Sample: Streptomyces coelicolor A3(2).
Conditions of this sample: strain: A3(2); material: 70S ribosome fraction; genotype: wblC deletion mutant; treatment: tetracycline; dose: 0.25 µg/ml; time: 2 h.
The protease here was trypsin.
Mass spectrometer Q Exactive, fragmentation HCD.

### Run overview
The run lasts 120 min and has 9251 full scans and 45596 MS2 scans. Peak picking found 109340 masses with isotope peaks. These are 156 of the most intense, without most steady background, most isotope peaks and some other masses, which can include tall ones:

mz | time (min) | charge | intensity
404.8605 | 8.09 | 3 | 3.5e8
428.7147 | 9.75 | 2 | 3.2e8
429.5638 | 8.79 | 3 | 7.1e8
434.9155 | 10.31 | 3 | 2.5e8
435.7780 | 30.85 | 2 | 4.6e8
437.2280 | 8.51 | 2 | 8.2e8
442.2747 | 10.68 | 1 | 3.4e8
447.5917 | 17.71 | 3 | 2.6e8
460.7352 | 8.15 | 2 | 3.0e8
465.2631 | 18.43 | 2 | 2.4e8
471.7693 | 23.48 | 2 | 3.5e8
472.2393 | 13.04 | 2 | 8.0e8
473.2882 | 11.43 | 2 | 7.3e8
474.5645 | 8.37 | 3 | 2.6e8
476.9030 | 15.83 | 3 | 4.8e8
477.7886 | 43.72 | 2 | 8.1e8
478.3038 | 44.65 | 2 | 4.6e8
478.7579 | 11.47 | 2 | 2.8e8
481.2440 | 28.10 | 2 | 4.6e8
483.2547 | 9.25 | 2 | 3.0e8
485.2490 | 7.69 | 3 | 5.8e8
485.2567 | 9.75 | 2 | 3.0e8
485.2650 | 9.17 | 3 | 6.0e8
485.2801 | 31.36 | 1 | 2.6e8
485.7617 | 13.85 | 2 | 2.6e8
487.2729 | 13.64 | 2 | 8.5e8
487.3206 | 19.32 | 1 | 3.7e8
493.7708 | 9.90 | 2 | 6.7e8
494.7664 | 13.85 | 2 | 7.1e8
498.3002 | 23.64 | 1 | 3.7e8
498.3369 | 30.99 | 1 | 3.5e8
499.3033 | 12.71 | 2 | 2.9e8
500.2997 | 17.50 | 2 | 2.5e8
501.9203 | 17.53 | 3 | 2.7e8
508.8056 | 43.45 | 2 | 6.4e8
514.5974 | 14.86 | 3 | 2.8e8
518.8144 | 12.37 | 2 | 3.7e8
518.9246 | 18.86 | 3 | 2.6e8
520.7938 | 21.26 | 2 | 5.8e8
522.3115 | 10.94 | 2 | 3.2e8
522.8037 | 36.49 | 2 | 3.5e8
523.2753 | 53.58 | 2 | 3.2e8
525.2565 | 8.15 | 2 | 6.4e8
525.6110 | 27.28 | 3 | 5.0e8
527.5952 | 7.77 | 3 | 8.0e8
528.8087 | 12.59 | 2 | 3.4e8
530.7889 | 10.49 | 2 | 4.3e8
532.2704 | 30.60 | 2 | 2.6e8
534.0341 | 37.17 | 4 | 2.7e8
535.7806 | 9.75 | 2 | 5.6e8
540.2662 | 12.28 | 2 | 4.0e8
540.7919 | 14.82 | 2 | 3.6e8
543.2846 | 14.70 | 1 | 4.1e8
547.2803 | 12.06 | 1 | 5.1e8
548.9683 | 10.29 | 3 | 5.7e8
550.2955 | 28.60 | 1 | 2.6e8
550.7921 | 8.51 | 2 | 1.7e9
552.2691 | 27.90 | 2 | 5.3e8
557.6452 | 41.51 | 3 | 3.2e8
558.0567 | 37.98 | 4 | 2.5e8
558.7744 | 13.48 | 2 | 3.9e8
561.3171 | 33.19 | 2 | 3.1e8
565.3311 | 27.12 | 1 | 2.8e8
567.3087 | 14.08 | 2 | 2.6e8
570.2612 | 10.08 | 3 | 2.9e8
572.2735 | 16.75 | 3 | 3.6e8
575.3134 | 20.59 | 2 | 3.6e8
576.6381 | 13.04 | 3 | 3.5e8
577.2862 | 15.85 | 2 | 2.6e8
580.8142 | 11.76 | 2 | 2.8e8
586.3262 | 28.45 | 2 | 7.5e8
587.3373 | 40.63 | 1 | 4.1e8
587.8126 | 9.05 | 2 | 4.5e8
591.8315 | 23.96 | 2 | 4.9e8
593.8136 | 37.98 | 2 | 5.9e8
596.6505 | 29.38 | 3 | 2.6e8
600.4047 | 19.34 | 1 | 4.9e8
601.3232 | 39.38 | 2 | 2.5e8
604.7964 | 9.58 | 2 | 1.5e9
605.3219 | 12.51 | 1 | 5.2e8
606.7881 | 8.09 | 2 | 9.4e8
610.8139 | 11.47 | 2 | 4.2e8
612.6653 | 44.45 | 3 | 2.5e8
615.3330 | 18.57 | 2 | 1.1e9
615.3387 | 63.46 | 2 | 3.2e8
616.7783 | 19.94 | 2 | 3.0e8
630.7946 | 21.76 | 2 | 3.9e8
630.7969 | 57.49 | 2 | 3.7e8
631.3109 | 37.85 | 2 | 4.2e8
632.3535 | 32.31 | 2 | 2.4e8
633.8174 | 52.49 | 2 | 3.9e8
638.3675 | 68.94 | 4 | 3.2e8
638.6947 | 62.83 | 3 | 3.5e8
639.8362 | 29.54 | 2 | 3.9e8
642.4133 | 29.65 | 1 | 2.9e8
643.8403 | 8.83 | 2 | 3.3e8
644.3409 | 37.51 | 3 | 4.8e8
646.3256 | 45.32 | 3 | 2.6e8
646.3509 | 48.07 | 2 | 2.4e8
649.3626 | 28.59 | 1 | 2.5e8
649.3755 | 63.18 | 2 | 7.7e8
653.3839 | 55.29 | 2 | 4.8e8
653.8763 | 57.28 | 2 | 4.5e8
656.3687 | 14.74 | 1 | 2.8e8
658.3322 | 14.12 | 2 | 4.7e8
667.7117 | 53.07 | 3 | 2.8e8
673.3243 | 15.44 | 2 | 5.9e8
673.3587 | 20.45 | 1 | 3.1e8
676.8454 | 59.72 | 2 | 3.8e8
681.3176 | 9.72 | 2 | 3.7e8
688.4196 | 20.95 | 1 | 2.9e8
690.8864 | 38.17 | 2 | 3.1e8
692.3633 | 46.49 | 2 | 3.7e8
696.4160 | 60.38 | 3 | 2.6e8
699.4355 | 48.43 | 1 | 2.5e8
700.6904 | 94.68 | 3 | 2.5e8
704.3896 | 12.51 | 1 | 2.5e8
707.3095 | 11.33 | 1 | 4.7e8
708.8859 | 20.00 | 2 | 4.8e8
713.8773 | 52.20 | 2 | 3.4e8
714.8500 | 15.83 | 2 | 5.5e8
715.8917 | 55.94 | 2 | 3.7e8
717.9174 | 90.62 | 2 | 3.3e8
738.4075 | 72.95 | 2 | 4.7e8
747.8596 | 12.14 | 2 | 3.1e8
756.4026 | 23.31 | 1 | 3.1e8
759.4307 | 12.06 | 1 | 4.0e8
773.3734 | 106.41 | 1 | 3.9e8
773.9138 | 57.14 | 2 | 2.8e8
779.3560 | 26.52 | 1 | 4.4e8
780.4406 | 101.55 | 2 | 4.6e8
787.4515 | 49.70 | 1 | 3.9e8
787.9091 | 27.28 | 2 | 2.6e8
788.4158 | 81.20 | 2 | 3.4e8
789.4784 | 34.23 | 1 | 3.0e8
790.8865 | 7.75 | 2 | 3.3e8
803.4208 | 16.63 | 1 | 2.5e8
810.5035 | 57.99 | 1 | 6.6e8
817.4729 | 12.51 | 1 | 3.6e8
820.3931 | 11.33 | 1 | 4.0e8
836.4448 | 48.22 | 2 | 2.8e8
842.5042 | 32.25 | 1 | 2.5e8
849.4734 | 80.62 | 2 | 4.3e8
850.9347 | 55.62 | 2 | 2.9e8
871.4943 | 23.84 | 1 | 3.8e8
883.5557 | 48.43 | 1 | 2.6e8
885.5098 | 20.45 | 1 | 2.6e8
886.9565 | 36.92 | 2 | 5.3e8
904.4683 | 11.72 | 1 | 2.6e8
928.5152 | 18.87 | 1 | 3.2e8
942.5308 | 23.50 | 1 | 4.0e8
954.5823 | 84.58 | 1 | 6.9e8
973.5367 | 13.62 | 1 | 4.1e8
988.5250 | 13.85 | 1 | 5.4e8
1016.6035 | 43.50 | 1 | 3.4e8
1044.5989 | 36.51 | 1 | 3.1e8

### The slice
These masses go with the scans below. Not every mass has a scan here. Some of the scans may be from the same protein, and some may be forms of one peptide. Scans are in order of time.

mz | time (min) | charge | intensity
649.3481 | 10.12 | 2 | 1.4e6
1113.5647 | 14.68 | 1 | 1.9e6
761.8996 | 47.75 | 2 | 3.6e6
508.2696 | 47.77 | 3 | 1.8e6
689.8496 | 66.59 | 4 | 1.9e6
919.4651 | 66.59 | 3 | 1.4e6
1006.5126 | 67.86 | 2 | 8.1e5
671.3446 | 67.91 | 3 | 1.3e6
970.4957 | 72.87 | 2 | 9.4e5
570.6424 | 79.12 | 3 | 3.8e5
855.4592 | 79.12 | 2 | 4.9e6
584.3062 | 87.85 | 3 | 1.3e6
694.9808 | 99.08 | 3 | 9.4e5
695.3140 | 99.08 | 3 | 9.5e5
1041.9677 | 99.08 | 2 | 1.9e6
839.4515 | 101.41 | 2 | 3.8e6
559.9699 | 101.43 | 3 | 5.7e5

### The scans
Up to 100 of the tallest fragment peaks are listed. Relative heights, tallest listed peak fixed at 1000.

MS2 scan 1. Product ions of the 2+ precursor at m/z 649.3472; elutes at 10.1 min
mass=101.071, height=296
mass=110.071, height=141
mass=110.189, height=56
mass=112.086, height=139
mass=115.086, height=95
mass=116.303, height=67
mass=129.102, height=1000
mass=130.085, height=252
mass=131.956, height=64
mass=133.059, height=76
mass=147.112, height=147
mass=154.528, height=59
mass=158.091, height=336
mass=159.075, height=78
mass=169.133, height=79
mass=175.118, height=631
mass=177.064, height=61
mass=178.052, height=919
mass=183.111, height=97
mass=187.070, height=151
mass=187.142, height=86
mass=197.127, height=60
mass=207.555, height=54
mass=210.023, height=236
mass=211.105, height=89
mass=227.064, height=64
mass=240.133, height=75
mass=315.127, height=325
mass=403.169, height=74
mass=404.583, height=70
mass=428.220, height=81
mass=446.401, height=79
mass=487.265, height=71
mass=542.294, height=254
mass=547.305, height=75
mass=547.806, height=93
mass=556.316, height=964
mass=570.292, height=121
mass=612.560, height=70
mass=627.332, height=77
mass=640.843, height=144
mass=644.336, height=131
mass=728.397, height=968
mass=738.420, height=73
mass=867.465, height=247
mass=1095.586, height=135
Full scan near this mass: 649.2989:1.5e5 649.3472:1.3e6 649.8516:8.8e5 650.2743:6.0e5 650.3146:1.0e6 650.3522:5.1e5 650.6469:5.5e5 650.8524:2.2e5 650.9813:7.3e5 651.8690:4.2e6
Suggested sequence: ADQVRPVTANAR
Match confidence: strong, 90%
Ion assignments:
ion	m/z
y7	728.397
y10++	556.316
y1	175.118
y1-NH3	158.091
b3	315.127
imm. Q	101.071
b8	867.465
b2	187.070
prec-NH3++	640.843
imm. R-NH3	112.086
b5	570.292
y10-NH3++	547.806
int. PV-CO	169.133
a2	159.075
y10-H2O++	547.305
int. PV	197.127

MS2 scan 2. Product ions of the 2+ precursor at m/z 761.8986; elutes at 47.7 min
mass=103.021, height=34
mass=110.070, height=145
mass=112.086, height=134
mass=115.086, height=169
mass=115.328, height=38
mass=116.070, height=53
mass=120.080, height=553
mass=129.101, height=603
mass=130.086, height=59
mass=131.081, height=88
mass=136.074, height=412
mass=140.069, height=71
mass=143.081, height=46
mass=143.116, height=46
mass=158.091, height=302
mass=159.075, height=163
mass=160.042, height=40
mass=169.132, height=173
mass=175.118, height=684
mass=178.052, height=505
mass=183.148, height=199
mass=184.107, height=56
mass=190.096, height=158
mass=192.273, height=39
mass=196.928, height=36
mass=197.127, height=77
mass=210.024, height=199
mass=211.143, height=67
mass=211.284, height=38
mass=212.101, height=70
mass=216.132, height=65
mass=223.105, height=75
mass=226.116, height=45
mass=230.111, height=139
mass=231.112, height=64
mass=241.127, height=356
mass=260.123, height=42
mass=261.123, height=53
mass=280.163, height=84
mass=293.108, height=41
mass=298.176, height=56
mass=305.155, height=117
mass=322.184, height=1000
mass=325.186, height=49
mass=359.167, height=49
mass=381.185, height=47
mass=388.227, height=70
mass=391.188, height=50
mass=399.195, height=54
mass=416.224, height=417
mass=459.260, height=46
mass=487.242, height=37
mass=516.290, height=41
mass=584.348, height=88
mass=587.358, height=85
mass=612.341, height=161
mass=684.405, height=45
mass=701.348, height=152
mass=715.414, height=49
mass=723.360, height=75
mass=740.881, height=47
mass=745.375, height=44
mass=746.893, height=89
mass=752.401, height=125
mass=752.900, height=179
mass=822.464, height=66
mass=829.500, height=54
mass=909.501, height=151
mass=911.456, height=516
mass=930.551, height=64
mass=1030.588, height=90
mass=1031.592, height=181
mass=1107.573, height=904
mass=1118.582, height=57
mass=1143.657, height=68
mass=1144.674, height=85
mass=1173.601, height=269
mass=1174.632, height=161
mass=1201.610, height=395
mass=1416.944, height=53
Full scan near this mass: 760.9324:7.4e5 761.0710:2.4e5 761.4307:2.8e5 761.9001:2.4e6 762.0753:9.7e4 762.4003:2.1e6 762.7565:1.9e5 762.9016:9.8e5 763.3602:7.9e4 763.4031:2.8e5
Suggested sequence: SATRPVPLSYEFR
Match confidence: very strong, 99%
Ion assignments:
ion	m/z
y2	322.184
y9	1107.573
y1	175.118
imm. F	120.080
y7	911.456
b4	416.224
imm. Y	136.074
b11	1201.610
y1-NH3	158.091
int. PL-CO	183.148
prec-H2O++	752.900
int. PV-CO	169.132
b2	159.075
b6	612.341
b9	909.501
imm. R-NH3	112.086
y2-NH3	305.155
a2	131.081
a6	584.348
int. PLS-H2O	280.163
int. PV	197.127
a4	388.227
int. PL	211.143
int. PLS	298.176
b4-NH3	399.195
b3	260.123
int. YE	293.108

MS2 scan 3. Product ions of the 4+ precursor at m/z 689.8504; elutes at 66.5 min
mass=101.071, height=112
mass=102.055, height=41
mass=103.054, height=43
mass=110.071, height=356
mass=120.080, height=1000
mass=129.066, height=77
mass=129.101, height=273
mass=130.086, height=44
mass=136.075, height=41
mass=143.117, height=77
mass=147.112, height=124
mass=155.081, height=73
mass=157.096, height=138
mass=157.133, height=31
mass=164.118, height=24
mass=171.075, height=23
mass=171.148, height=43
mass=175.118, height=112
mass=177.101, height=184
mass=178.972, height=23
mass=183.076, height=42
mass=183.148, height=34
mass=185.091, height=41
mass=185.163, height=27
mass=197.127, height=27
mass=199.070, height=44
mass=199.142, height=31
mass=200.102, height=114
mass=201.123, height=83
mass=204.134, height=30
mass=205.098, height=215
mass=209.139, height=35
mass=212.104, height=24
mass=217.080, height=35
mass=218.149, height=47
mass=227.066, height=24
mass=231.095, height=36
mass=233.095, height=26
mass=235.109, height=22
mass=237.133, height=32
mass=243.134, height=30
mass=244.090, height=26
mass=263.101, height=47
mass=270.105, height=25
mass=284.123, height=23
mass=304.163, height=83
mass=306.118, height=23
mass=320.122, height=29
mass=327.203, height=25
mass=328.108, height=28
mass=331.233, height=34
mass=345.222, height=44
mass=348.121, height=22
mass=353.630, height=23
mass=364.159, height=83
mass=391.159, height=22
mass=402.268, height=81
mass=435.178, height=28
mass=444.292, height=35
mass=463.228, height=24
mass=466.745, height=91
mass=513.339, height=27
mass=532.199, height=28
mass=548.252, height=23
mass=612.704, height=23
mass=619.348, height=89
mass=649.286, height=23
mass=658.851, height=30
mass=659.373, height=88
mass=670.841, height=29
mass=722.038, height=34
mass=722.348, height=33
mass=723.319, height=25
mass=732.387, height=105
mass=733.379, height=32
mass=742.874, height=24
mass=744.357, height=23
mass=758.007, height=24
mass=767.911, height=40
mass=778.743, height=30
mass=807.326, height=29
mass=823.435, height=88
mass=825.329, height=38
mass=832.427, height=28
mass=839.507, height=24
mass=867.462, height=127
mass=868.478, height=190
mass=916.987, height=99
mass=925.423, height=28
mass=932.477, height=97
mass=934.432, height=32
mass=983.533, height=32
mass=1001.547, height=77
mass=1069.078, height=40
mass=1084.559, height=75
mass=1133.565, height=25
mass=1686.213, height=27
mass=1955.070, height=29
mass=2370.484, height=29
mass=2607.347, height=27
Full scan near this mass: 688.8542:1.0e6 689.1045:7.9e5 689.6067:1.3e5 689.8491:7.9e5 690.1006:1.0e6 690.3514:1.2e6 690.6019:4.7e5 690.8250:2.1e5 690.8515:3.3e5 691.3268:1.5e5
Suggested sequence: AGFDTEGFVVAQAPEHVVENEKALAK
Match confidence: very strong, 98%
Ion assignments:
ion	m/z
imm. F	120.080
imm. H	110.071
y1-H2O	129.101
int. GF	205.098
int. GF-CO	177.101
y16++	867.462
y1	147.112
int. AQ	200.102
a2	101.071
y13++	732.387
y17++	916.987
y11++	619.348
y15-NH3++	823.435
int. PEH	364.159
y2-NH3	201.123
int. GFV	304.163
y4	402.268
y9	1001.547
b2	129.066
y2	218.149
int. FD	263.101
int. DT-H2O	199.070
y1-NH3	130.086
int. VV-CO	171.148
imm. E	102.055
y14++	767.911
b8	825.329
int. TE	231.095
int. DT	217.080
int. HV-CO	209.139
y3	331.233
int. HV	237.133
y9-H2O	983.533
int. VV	199.142
b8-H2O	807.326
int. GFD	320.122
y5-NH3	513.339
int. EN	244.090
int. PEHV	463.228
int. FD-CO	235.109
b4	391.159

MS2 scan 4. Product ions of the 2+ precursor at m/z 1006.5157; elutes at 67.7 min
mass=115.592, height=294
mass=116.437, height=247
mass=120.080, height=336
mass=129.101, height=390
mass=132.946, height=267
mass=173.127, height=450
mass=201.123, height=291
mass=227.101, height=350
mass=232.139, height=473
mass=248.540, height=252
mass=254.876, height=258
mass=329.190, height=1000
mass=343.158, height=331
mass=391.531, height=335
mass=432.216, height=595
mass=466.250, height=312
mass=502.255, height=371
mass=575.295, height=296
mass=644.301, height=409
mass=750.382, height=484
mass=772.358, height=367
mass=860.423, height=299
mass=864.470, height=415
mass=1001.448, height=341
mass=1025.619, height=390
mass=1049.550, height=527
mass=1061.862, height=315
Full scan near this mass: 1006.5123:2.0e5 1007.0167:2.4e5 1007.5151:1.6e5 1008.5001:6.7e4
Suggested sequence: SLLDGGIVEKLDQPDAEGR
Match confidence: strong, 90%
Ion assignments:
ion	m/z
y4	432.216
y2	232.139
a2	173.127
y6	644.301
y7	772.358
int. LDGG	343.158
b2	201.123

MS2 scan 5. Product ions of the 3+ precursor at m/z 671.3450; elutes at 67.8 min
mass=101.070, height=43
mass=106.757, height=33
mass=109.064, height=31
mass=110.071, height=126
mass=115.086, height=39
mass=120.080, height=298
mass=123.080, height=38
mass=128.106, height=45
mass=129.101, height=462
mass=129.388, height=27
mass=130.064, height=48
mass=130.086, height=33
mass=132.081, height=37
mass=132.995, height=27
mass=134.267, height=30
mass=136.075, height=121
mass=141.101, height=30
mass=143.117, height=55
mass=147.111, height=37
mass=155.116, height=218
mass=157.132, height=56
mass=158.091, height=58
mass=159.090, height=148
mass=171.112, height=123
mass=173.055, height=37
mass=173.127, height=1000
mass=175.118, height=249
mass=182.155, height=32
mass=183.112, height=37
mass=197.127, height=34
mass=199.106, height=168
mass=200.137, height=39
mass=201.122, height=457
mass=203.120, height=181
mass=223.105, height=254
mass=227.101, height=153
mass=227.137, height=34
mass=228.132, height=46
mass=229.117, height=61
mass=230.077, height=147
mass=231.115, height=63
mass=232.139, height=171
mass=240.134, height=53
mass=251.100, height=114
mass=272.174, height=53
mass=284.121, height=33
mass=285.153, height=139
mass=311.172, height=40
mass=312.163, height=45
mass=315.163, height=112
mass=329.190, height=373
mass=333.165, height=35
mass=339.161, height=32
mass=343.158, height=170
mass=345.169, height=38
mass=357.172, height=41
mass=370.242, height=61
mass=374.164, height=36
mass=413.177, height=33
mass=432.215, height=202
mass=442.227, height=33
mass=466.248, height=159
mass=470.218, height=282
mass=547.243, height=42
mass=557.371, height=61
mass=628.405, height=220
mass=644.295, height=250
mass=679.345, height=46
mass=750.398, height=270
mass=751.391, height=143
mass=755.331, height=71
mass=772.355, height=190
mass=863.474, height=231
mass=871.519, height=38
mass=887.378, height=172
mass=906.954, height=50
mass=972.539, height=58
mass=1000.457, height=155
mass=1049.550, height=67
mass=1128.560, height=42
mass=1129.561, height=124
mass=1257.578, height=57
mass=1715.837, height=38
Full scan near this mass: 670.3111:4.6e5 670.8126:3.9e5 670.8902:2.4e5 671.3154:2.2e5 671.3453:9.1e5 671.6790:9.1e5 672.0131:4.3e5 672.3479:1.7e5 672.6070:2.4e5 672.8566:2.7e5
The same neutral mass as scan 4, in a different charge state and at about the same time. Shared peaks include scan 4's b2, y2, y4, y6 and y7.
Suggested sequence: SLLDGGIVEKLDQPDAEGR
Match confidence: very strong, 99%
Ion assignments:
ion	m/z
a2	173.127
b2	201.122
y6	644.295
y1	175.118
y4	432.215
y7	772.355
y8	887.378
y2	232.139
int. LDGG	343.158
y9	1000.457
int. DGG	230.077
y7-NH3	755.331
y1-NH3	158.091
int. GGI	228.132
imm. Q	101.070
y10	1128.560
y5	547.243
int. LDQ	357.172
b2-H2O	183.112
int. PDA	284.121

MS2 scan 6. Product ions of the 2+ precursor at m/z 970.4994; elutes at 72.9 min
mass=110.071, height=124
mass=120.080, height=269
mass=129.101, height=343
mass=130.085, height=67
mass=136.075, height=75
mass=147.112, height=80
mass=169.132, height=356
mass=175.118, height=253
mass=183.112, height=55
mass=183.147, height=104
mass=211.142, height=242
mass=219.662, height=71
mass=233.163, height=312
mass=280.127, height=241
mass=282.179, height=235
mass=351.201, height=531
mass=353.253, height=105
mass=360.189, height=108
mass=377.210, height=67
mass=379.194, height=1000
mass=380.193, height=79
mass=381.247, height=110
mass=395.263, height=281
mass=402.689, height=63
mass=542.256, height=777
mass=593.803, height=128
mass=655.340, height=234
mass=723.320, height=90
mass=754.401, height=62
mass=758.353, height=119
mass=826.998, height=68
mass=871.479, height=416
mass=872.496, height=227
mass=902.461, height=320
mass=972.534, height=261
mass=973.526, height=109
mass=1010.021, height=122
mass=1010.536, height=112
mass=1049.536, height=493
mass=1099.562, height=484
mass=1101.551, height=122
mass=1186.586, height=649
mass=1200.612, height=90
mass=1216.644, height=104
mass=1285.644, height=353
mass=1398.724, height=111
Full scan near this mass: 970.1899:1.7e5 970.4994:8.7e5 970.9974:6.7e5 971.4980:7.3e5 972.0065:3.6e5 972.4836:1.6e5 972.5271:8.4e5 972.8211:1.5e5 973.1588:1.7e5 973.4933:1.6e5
Suggested sequence: [-17.0265]-QAPVYIVHFTQAQAVER
Match confidence: very strong, 99%
Ion assignments:
ion	m/z
b4	379.194
b5	542.256
y10	1186.586
a4	351.201
y9	1049.536
y11	1285.644
y8	902.461
imm. F	120.080
y1	175.118
b3	280.127
b6	655.340
y10++	593.803
imm. H	110.071
y12	1398.724
int. PVY	360.189
imm. Y	136.075
b7	754.401

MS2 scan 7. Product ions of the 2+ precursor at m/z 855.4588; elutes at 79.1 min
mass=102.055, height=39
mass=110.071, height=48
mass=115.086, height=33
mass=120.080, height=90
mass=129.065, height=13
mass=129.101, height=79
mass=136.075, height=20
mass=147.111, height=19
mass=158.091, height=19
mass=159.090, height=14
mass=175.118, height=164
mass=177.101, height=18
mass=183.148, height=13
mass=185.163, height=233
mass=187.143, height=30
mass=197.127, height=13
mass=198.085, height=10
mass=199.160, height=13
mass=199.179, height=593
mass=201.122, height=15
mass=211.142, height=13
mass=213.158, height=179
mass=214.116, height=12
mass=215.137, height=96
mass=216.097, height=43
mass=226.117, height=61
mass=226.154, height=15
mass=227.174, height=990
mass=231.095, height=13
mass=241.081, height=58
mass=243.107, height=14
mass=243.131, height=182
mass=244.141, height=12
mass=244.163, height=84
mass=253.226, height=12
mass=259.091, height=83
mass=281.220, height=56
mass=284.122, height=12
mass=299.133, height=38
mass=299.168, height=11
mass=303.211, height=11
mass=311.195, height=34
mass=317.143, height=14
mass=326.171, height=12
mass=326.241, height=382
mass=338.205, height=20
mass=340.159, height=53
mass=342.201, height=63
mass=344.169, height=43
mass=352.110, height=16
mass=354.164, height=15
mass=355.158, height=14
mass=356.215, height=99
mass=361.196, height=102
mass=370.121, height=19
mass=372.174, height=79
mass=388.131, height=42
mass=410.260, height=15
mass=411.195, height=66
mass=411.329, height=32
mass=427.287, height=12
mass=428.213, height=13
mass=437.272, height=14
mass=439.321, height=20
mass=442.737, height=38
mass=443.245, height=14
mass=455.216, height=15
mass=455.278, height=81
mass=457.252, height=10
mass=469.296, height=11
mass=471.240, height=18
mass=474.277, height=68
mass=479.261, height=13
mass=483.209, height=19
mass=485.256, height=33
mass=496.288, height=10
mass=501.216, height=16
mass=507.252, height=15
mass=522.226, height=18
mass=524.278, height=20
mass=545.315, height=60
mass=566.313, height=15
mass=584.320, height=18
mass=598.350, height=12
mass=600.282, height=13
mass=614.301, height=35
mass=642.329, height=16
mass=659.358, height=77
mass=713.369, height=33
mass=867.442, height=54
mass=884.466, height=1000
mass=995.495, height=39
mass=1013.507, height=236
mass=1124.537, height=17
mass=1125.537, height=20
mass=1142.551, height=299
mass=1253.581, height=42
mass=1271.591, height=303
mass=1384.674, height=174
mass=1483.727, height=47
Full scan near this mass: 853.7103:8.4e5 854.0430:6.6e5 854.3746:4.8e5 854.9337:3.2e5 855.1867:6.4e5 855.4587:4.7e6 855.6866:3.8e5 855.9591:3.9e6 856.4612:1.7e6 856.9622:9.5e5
Suggested sequence: LLVIEEEPQNALWR
Match confidence: very strong, 99%
Ion assignments:
ion	m/z
y7	884.466
b2	227.174
a2	199.179
b3	326.241
y10	1271.591
y9	1142.551
y8	1013.507
int. LV-CO	185.163
int. IE	243.131
int. LV	213.158
y11	1384.674
y1	175.118
y2	361.196
int. IE-CO	215.137
int. EE	259.091
int. IEE	372.174
y5	659.358
y3	474.277
int. PQNA	411.195
int. VIE	342.201
int. PQ	226.117
y4	545.315
int. EE-H2O	241.081
y7-NH3	867.442
int. PQN	340.159
y2-NH3	344.169
y10-H2O	1253.581
int. EEE	388.131
imm. E	102.055
y8-H2O	995.495
y7++	442.737
a4	411.329
b4	439.321
int. PQNAL	524.278
y9-H2O isotope	1125.537
y1-NH3	158.091
int. EEE-H2O	370.121
int. VIEE	471.240
y9-H2O	1124.537
int. IEEE	501.216
y5-NH3	642.329
int. IEE-H2O	354.164
int. QN	243.107
imm. W	159.090
int. EPQ	355.158
int. EE-CO	231.095
int. NAL	299.168
y3-NH3	457.252

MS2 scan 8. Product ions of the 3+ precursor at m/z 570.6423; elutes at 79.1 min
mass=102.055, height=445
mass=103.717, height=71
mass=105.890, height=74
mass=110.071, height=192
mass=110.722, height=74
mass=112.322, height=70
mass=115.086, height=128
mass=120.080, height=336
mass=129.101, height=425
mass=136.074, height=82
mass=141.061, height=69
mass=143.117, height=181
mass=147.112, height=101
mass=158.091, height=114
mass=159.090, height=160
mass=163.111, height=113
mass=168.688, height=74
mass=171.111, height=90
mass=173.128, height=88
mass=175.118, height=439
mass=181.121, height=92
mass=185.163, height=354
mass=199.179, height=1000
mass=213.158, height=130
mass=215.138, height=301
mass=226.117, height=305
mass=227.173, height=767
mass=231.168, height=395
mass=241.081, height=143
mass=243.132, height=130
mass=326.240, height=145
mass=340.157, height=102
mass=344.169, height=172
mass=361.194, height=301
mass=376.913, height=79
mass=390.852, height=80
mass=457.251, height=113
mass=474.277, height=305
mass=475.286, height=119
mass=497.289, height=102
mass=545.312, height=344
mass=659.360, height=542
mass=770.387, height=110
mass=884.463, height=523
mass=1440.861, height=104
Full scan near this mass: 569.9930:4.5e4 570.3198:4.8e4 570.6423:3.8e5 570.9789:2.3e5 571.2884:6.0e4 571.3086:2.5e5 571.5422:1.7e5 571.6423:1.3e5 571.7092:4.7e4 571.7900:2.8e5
Same neutral mass as scan 7, in a different charge state and at about the same time. The peaks in common include scan 7's b2, b3, y1, y2, y3, y4, y5 and y7.
Suggested sequence: LLVIEEEPQNALWR
Match confidence: very strong, 99%
Ion assignments:
ion	m/z
a2	199.179
b2	227.173
y5	659.360
y7	884.463
imm. E	102.055
y1	175.118
int. LV-CO	185.163
y4	545.312
y3	474.277
int. PQ	226.117
y2	361.194
int. IE-CO	215.138
y2-NH3	344.169
imm. W	159.090
b3	326.240
int. LV	213.158
int. IE	243.132
y1-NH3	158.091
y3-NH3	457.251
y6-NH3	770.387
int. PQN	340.157

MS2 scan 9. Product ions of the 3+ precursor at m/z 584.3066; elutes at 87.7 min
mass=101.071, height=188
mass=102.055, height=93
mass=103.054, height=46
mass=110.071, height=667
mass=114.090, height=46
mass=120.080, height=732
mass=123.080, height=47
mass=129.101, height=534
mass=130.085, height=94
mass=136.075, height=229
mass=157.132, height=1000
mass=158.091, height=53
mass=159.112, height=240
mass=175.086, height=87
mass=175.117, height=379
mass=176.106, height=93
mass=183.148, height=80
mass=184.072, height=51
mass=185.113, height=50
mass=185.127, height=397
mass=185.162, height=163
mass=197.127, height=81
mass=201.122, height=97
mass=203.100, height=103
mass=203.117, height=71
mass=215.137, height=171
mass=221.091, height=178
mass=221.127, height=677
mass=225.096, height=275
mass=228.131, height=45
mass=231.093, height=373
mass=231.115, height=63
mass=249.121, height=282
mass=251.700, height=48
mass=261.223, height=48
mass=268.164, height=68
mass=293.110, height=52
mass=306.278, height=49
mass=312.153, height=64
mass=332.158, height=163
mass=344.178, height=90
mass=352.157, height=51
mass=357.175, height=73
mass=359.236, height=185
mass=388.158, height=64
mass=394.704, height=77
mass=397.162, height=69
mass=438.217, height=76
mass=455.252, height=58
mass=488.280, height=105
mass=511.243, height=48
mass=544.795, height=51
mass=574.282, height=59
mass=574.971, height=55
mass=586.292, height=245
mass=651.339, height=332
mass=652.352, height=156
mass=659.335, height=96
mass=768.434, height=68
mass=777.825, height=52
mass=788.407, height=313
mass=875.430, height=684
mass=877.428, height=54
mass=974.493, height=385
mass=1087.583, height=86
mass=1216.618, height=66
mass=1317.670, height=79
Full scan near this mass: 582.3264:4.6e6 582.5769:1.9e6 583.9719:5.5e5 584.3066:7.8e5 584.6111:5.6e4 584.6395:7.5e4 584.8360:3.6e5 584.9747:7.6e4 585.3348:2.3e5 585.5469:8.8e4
Suggested sequence: ALTFTELVSHYELAR as its M+1 isotope
Match confidence: very strong, 99%
Ion assignments:
ion	m/z
a2	157.132
imm. F	120.080
y7	875.430
int. TF-CO	221.127
imm. H	110.071
b2	185.127
y8	974.493
y1	175.117
y5	651.339
y6	788.407
int. TF	249.121
int. SH	225.096
imm. Y	136.075
y3	359.236
int. LT	215.137
y4	488.280
y11++	659.335
imm. E	102.055
int. TEL	344.178
y9	1087.583
int. LT-H2O	197.127
y11	1317.670
y6++	394.704
y7++	438.217
b3-H2O	268.164
y10	1216.618
int. SHY	388.158
y1-NH3	158.091
int. YE	293.110

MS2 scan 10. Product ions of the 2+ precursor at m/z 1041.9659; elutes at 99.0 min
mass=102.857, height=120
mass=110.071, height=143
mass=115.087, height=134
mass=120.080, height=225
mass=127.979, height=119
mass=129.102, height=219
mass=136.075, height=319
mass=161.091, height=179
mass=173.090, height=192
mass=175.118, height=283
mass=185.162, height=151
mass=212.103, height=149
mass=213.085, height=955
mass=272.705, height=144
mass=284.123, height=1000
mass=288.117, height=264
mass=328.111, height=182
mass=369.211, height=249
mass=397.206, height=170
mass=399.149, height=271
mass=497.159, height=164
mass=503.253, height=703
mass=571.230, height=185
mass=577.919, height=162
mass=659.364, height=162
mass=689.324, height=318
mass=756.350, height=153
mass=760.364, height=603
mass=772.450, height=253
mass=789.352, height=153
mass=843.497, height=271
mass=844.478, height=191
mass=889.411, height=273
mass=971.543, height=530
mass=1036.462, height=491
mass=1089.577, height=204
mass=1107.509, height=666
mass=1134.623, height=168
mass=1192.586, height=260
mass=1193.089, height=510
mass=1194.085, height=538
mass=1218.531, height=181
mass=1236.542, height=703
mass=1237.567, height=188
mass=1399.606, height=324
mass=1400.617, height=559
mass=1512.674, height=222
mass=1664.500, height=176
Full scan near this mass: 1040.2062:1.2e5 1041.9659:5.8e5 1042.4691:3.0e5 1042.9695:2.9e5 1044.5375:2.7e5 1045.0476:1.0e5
Suggested sequence: TADPDALYEAFEAWAQER
Match confidence: very strong, 99%
Ion assignments:
ion	m/z
int. ADP	284.123
y4	503.253
y10	1236.542
y9	1107.509
y6	760.364
y8	1036.462
y11	1399.606
imm. Y	136.075
y5	689.324
y1	175.118
y7	889.411
int. ADPD	399.149
b3	288.117
imm. F	120.080
y12	1512.674
b2	173.090
b6	571.230
int. DPD	328.111
y10-H2O	1218.531
int. PDAL	397.206

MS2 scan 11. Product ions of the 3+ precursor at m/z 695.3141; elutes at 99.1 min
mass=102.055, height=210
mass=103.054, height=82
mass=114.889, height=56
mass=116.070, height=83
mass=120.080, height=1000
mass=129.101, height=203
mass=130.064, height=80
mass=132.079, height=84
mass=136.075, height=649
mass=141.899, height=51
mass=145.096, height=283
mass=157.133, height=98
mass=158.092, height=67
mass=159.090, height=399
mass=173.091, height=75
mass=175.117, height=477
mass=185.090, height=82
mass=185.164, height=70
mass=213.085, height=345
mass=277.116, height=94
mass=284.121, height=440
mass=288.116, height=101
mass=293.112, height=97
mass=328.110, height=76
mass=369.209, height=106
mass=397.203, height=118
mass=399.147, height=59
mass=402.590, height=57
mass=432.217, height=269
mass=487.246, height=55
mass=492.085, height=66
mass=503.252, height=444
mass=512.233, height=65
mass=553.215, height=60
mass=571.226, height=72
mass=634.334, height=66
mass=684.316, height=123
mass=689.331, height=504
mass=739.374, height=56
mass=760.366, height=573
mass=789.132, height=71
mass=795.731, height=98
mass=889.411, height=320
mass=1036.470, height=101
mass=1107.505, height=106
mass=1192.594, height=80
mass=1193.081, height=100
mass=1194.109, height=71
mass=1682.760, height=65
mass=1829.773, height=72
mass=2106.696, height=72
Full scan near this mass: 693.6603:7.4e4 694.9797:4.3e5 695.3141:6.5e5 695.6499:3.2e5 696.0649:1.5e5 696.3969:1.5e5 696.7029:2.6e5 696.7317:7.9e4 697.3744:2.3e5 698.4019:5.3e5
Suggested sequence: TADPDALYEAFEAWAQER as its M+1 isotope
Match confidence: very strong, 99%
Ion assignments:
ion	m/z
imm. F	120.080
imm. Y	136.075
y6	760.366
y5	689.331
y1	175.117
y4	503.252
int. ADP	284.121
imm. W	159.090
int. DP	213.085
y7	889.411
a2	145.096
y3	432.217
imm. E	102.055
b7	684.316
int. PDAL	397.203
y9	1107.505
b3	288.116
y8	1036.470
int. YE	293.112
int. FE	277.116
int. DP-CO	185.090
int. DPD	328.110
b2	173.091
b6	571.226
y1-NH3	158.092
b6-H2O	553.215
int. ADPD	399.147

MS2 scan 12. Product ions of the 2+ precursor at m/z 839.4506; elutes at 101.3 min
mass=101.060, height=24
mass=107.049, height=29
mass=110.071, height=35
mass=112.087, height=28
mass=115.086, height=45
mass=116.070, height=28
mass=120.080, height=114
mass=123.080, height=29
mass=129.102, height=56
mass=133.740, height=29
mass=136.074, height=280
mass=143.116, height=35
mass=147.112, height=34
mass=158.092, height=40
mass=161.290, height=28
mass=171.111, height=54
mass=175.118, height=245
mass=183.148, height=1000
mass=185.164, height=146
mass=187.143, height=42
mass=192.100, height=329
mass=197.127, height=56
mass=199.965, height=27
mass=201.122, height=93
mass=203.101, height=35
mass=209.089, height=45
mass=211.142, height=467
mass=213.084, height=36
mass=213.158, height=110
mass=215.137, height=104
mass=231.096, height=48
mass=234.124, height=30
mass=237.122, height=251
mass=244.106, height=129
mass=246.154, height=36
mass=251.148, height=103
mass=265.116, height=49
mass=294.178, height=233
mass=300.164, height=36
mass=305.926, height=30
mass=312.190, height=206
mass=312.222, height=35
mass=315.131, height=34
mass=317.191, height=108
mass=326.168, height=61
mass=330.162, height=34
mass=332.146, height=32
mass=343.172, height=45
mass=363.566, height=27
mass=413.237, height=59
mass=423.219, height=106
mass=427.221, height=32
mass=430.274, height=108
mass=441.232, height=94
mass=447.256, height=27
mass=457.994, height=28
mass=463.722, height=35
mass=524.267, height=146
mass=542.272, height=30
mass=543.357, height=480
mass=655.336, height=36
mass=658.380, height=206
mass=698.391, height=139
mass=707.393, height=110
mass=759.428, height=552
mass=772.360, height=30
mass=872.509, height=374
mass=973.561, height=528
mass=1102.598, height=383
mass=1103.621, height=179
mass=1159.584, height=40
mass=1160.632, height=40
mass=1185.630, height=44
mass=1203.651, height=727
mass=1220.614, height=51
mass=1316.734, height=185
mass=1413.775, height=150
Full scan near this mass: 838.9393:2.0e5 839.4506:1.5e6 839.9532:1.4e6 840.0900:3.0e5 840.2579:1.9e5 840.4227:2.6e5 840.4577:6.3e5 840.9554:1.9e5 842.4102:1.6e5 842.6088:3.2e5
Suggested sequence: YTPLTETLTDLLAAR
Match confidence: very strong, 99%
Ion assignments:
ion	m/z
int. PL-CO	183.148
y11	1203.651
y7	759.428
y9	973.561
y5	543.357
int. PL	211.142
y10	1102.598
y8	872.509
imm. Y	136.074
a2	237.122
y1	175.118
int. TPL-H2O	294.178
y6	658.380
int. TPL	312.190
y12	1316.734
y13	1413.775
y13-H2O++	698.391
y13++	707.393
y4	430.274
y3	317.191
int. LT	215.137
int. PLTE	441.232
int. TPLT	413.237
int. LT-H2O	197.127
b2	265.116
int. TE	231.096
y11-H2O	1185.630
int. LT-CO	187.143
y1-NH3	158.092
y3-NH3	300.164
int. TE-H2O	213.084
y2	246.154
int. TE-CO	203.101
int. LTD	330.162
imm. R-NH3	112.087

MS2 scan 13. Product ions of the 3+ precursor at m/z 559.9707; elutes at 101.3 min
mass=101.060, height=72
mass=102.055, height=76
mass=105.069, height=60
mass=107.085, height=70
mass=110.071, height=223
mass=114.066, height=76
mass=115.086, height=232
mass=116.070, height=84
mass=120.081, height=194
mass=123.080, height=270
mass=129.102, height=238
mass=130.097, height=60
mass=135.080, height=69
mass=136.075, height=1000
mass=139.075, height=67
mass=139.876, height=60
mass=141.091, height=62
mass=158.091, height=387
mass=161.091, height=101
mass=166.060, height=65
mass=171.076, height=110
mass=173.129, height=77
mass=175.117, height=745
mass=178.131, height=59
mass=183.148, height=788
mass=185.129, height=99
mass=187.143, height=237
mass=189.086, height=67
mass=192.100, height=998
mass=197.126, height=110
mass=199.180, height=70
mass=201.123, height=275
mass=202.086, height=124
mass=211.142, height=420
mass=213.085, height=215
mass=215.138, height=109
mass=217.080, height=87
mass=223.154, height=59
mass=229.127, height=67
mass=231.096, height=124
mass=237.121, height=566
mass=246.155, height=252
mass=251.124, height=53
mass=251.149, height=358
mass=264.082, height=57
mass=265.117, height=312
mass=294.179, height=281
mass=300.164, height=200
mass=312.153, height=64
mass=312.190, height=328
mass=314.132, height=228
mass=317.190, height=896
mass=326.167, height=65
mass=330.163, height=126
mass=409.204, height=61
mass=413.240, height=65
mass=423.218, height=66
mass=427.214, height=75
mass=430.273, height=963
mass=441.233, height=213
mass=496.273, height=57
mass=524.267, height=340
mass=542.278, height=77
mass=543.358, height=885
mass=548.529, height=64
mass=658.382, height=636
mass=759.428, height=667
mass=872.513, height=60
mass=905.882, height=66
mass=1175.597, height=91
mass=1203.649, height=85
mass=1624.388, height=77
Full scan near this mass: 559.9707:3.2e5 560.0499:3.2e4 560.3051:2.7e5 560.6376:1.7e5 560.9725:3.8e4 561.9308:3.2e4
Same neutral mass as scan 12, at another charge and at about the same time. Shared peaks include scan 12's y2, y3, y4, y5, y6, y7, y8 and y11.
Suggested sequence: YTPLTETLTDLLAAR
Match confidence: very strong, 99%
Ion assignments:
ion	m/z
imm. Y	136.075
y4	430.273
y3	317.190
y5	543.358
int. PL-CO	183.148
y1	175.117
y7	759.428
y6	658.382
a2	237.121
int. PL	211.142
y1-NH3	158.091
int. TPL	312.190
b2	265.117
int. TPL-H2O	294.179
y2	246.155
int. LT-CO	187.143
int. TE-H2O	213.085
int. PLTE	441.233
y3-NH3	300.164
int. LTD	330.163
int. TE	231.096
int. LT-H2O	197.126
int. LT	215.138
int. LA	185.129
int. TD	217.080
y11	1203.649
int. PLTET	542.278
imm. E	102.055
int. TD-CO	189.086
y2-NH3	229.127
int. LTD-H2O	312.153
y8	872.513

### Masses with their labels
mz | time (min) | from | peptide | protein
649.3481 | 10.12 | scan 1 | ADQVRPVTANAR | Helicase (Q9KZJ3)
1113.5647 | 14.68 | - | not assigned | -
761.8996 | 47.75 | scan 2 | SATRPVPLSYEFR | Helicase (Q9KZJ3)
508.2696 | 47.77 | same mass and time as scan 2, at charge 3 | SATRPVPLSYEFR | Helicase (Q9KZJ3)
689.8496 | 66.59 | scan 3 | AGFDTEGFVVAQAPEHVVENEKALAK | Helicase (Q9KZJ3)
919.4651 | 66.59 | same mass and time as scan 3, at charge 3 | AGFDTEGFVVAQAPEHVVENEKALAK | Helicase (Q9KZJ3)
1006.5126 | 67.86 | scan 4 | SLLDGGIVEKLDQPDAEGR | Helicase (Q9KZJ3)
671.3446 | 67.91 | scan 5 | SLLDGGIVEKLDQPDAEGR | Helicase (Q9KZJ3)
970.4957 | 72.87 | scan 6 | [-17.0265]-QAPVYIVHFTQAQAVER | Helicase (Q9KZJ3)
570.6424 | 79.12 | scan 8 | LLVIEEEPQNALWR | Helicase (Q9KZJ3)
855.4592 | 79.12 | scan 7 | LLVIEEEPQNALWR | Helicase (Q9KZJ3)
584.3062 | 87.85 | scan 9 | ALTFTELVSHYELAR as its M+1 isotope | Helicase (Q9KZJ3)
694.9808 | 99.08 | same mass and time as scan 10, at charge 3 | TADPDALYEAFEAWAQER | Helicase (Q9KZJ3)
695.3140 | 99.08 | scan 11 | TADPDALYEAFEAWAQER as its M+1 isotope | Helicase (Q9KZJ3)
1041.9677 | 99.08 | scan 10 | TADPDALYEAFEAWAQER | Helicase (Q9KZJ3)
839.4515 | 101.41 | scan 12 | YTPLTETLTDLLAAR | Helicase (Q9KZJ3)
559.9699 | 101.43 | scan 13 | YTPLTETLTDLLAAR | Helicase (Q9KZJ3)

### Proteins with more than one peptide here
- Scans 1, 2, 3, 4, 5, 6, 7, 8, 9, 10, 11, 12 and 13: 9 peptides of Helicase (SCO1152, Q9KZJ3). These scans cover residues 27-44, 217-261, 379-404, 495-513, 642-656, 725-736 and 800-813 of its 854 residues.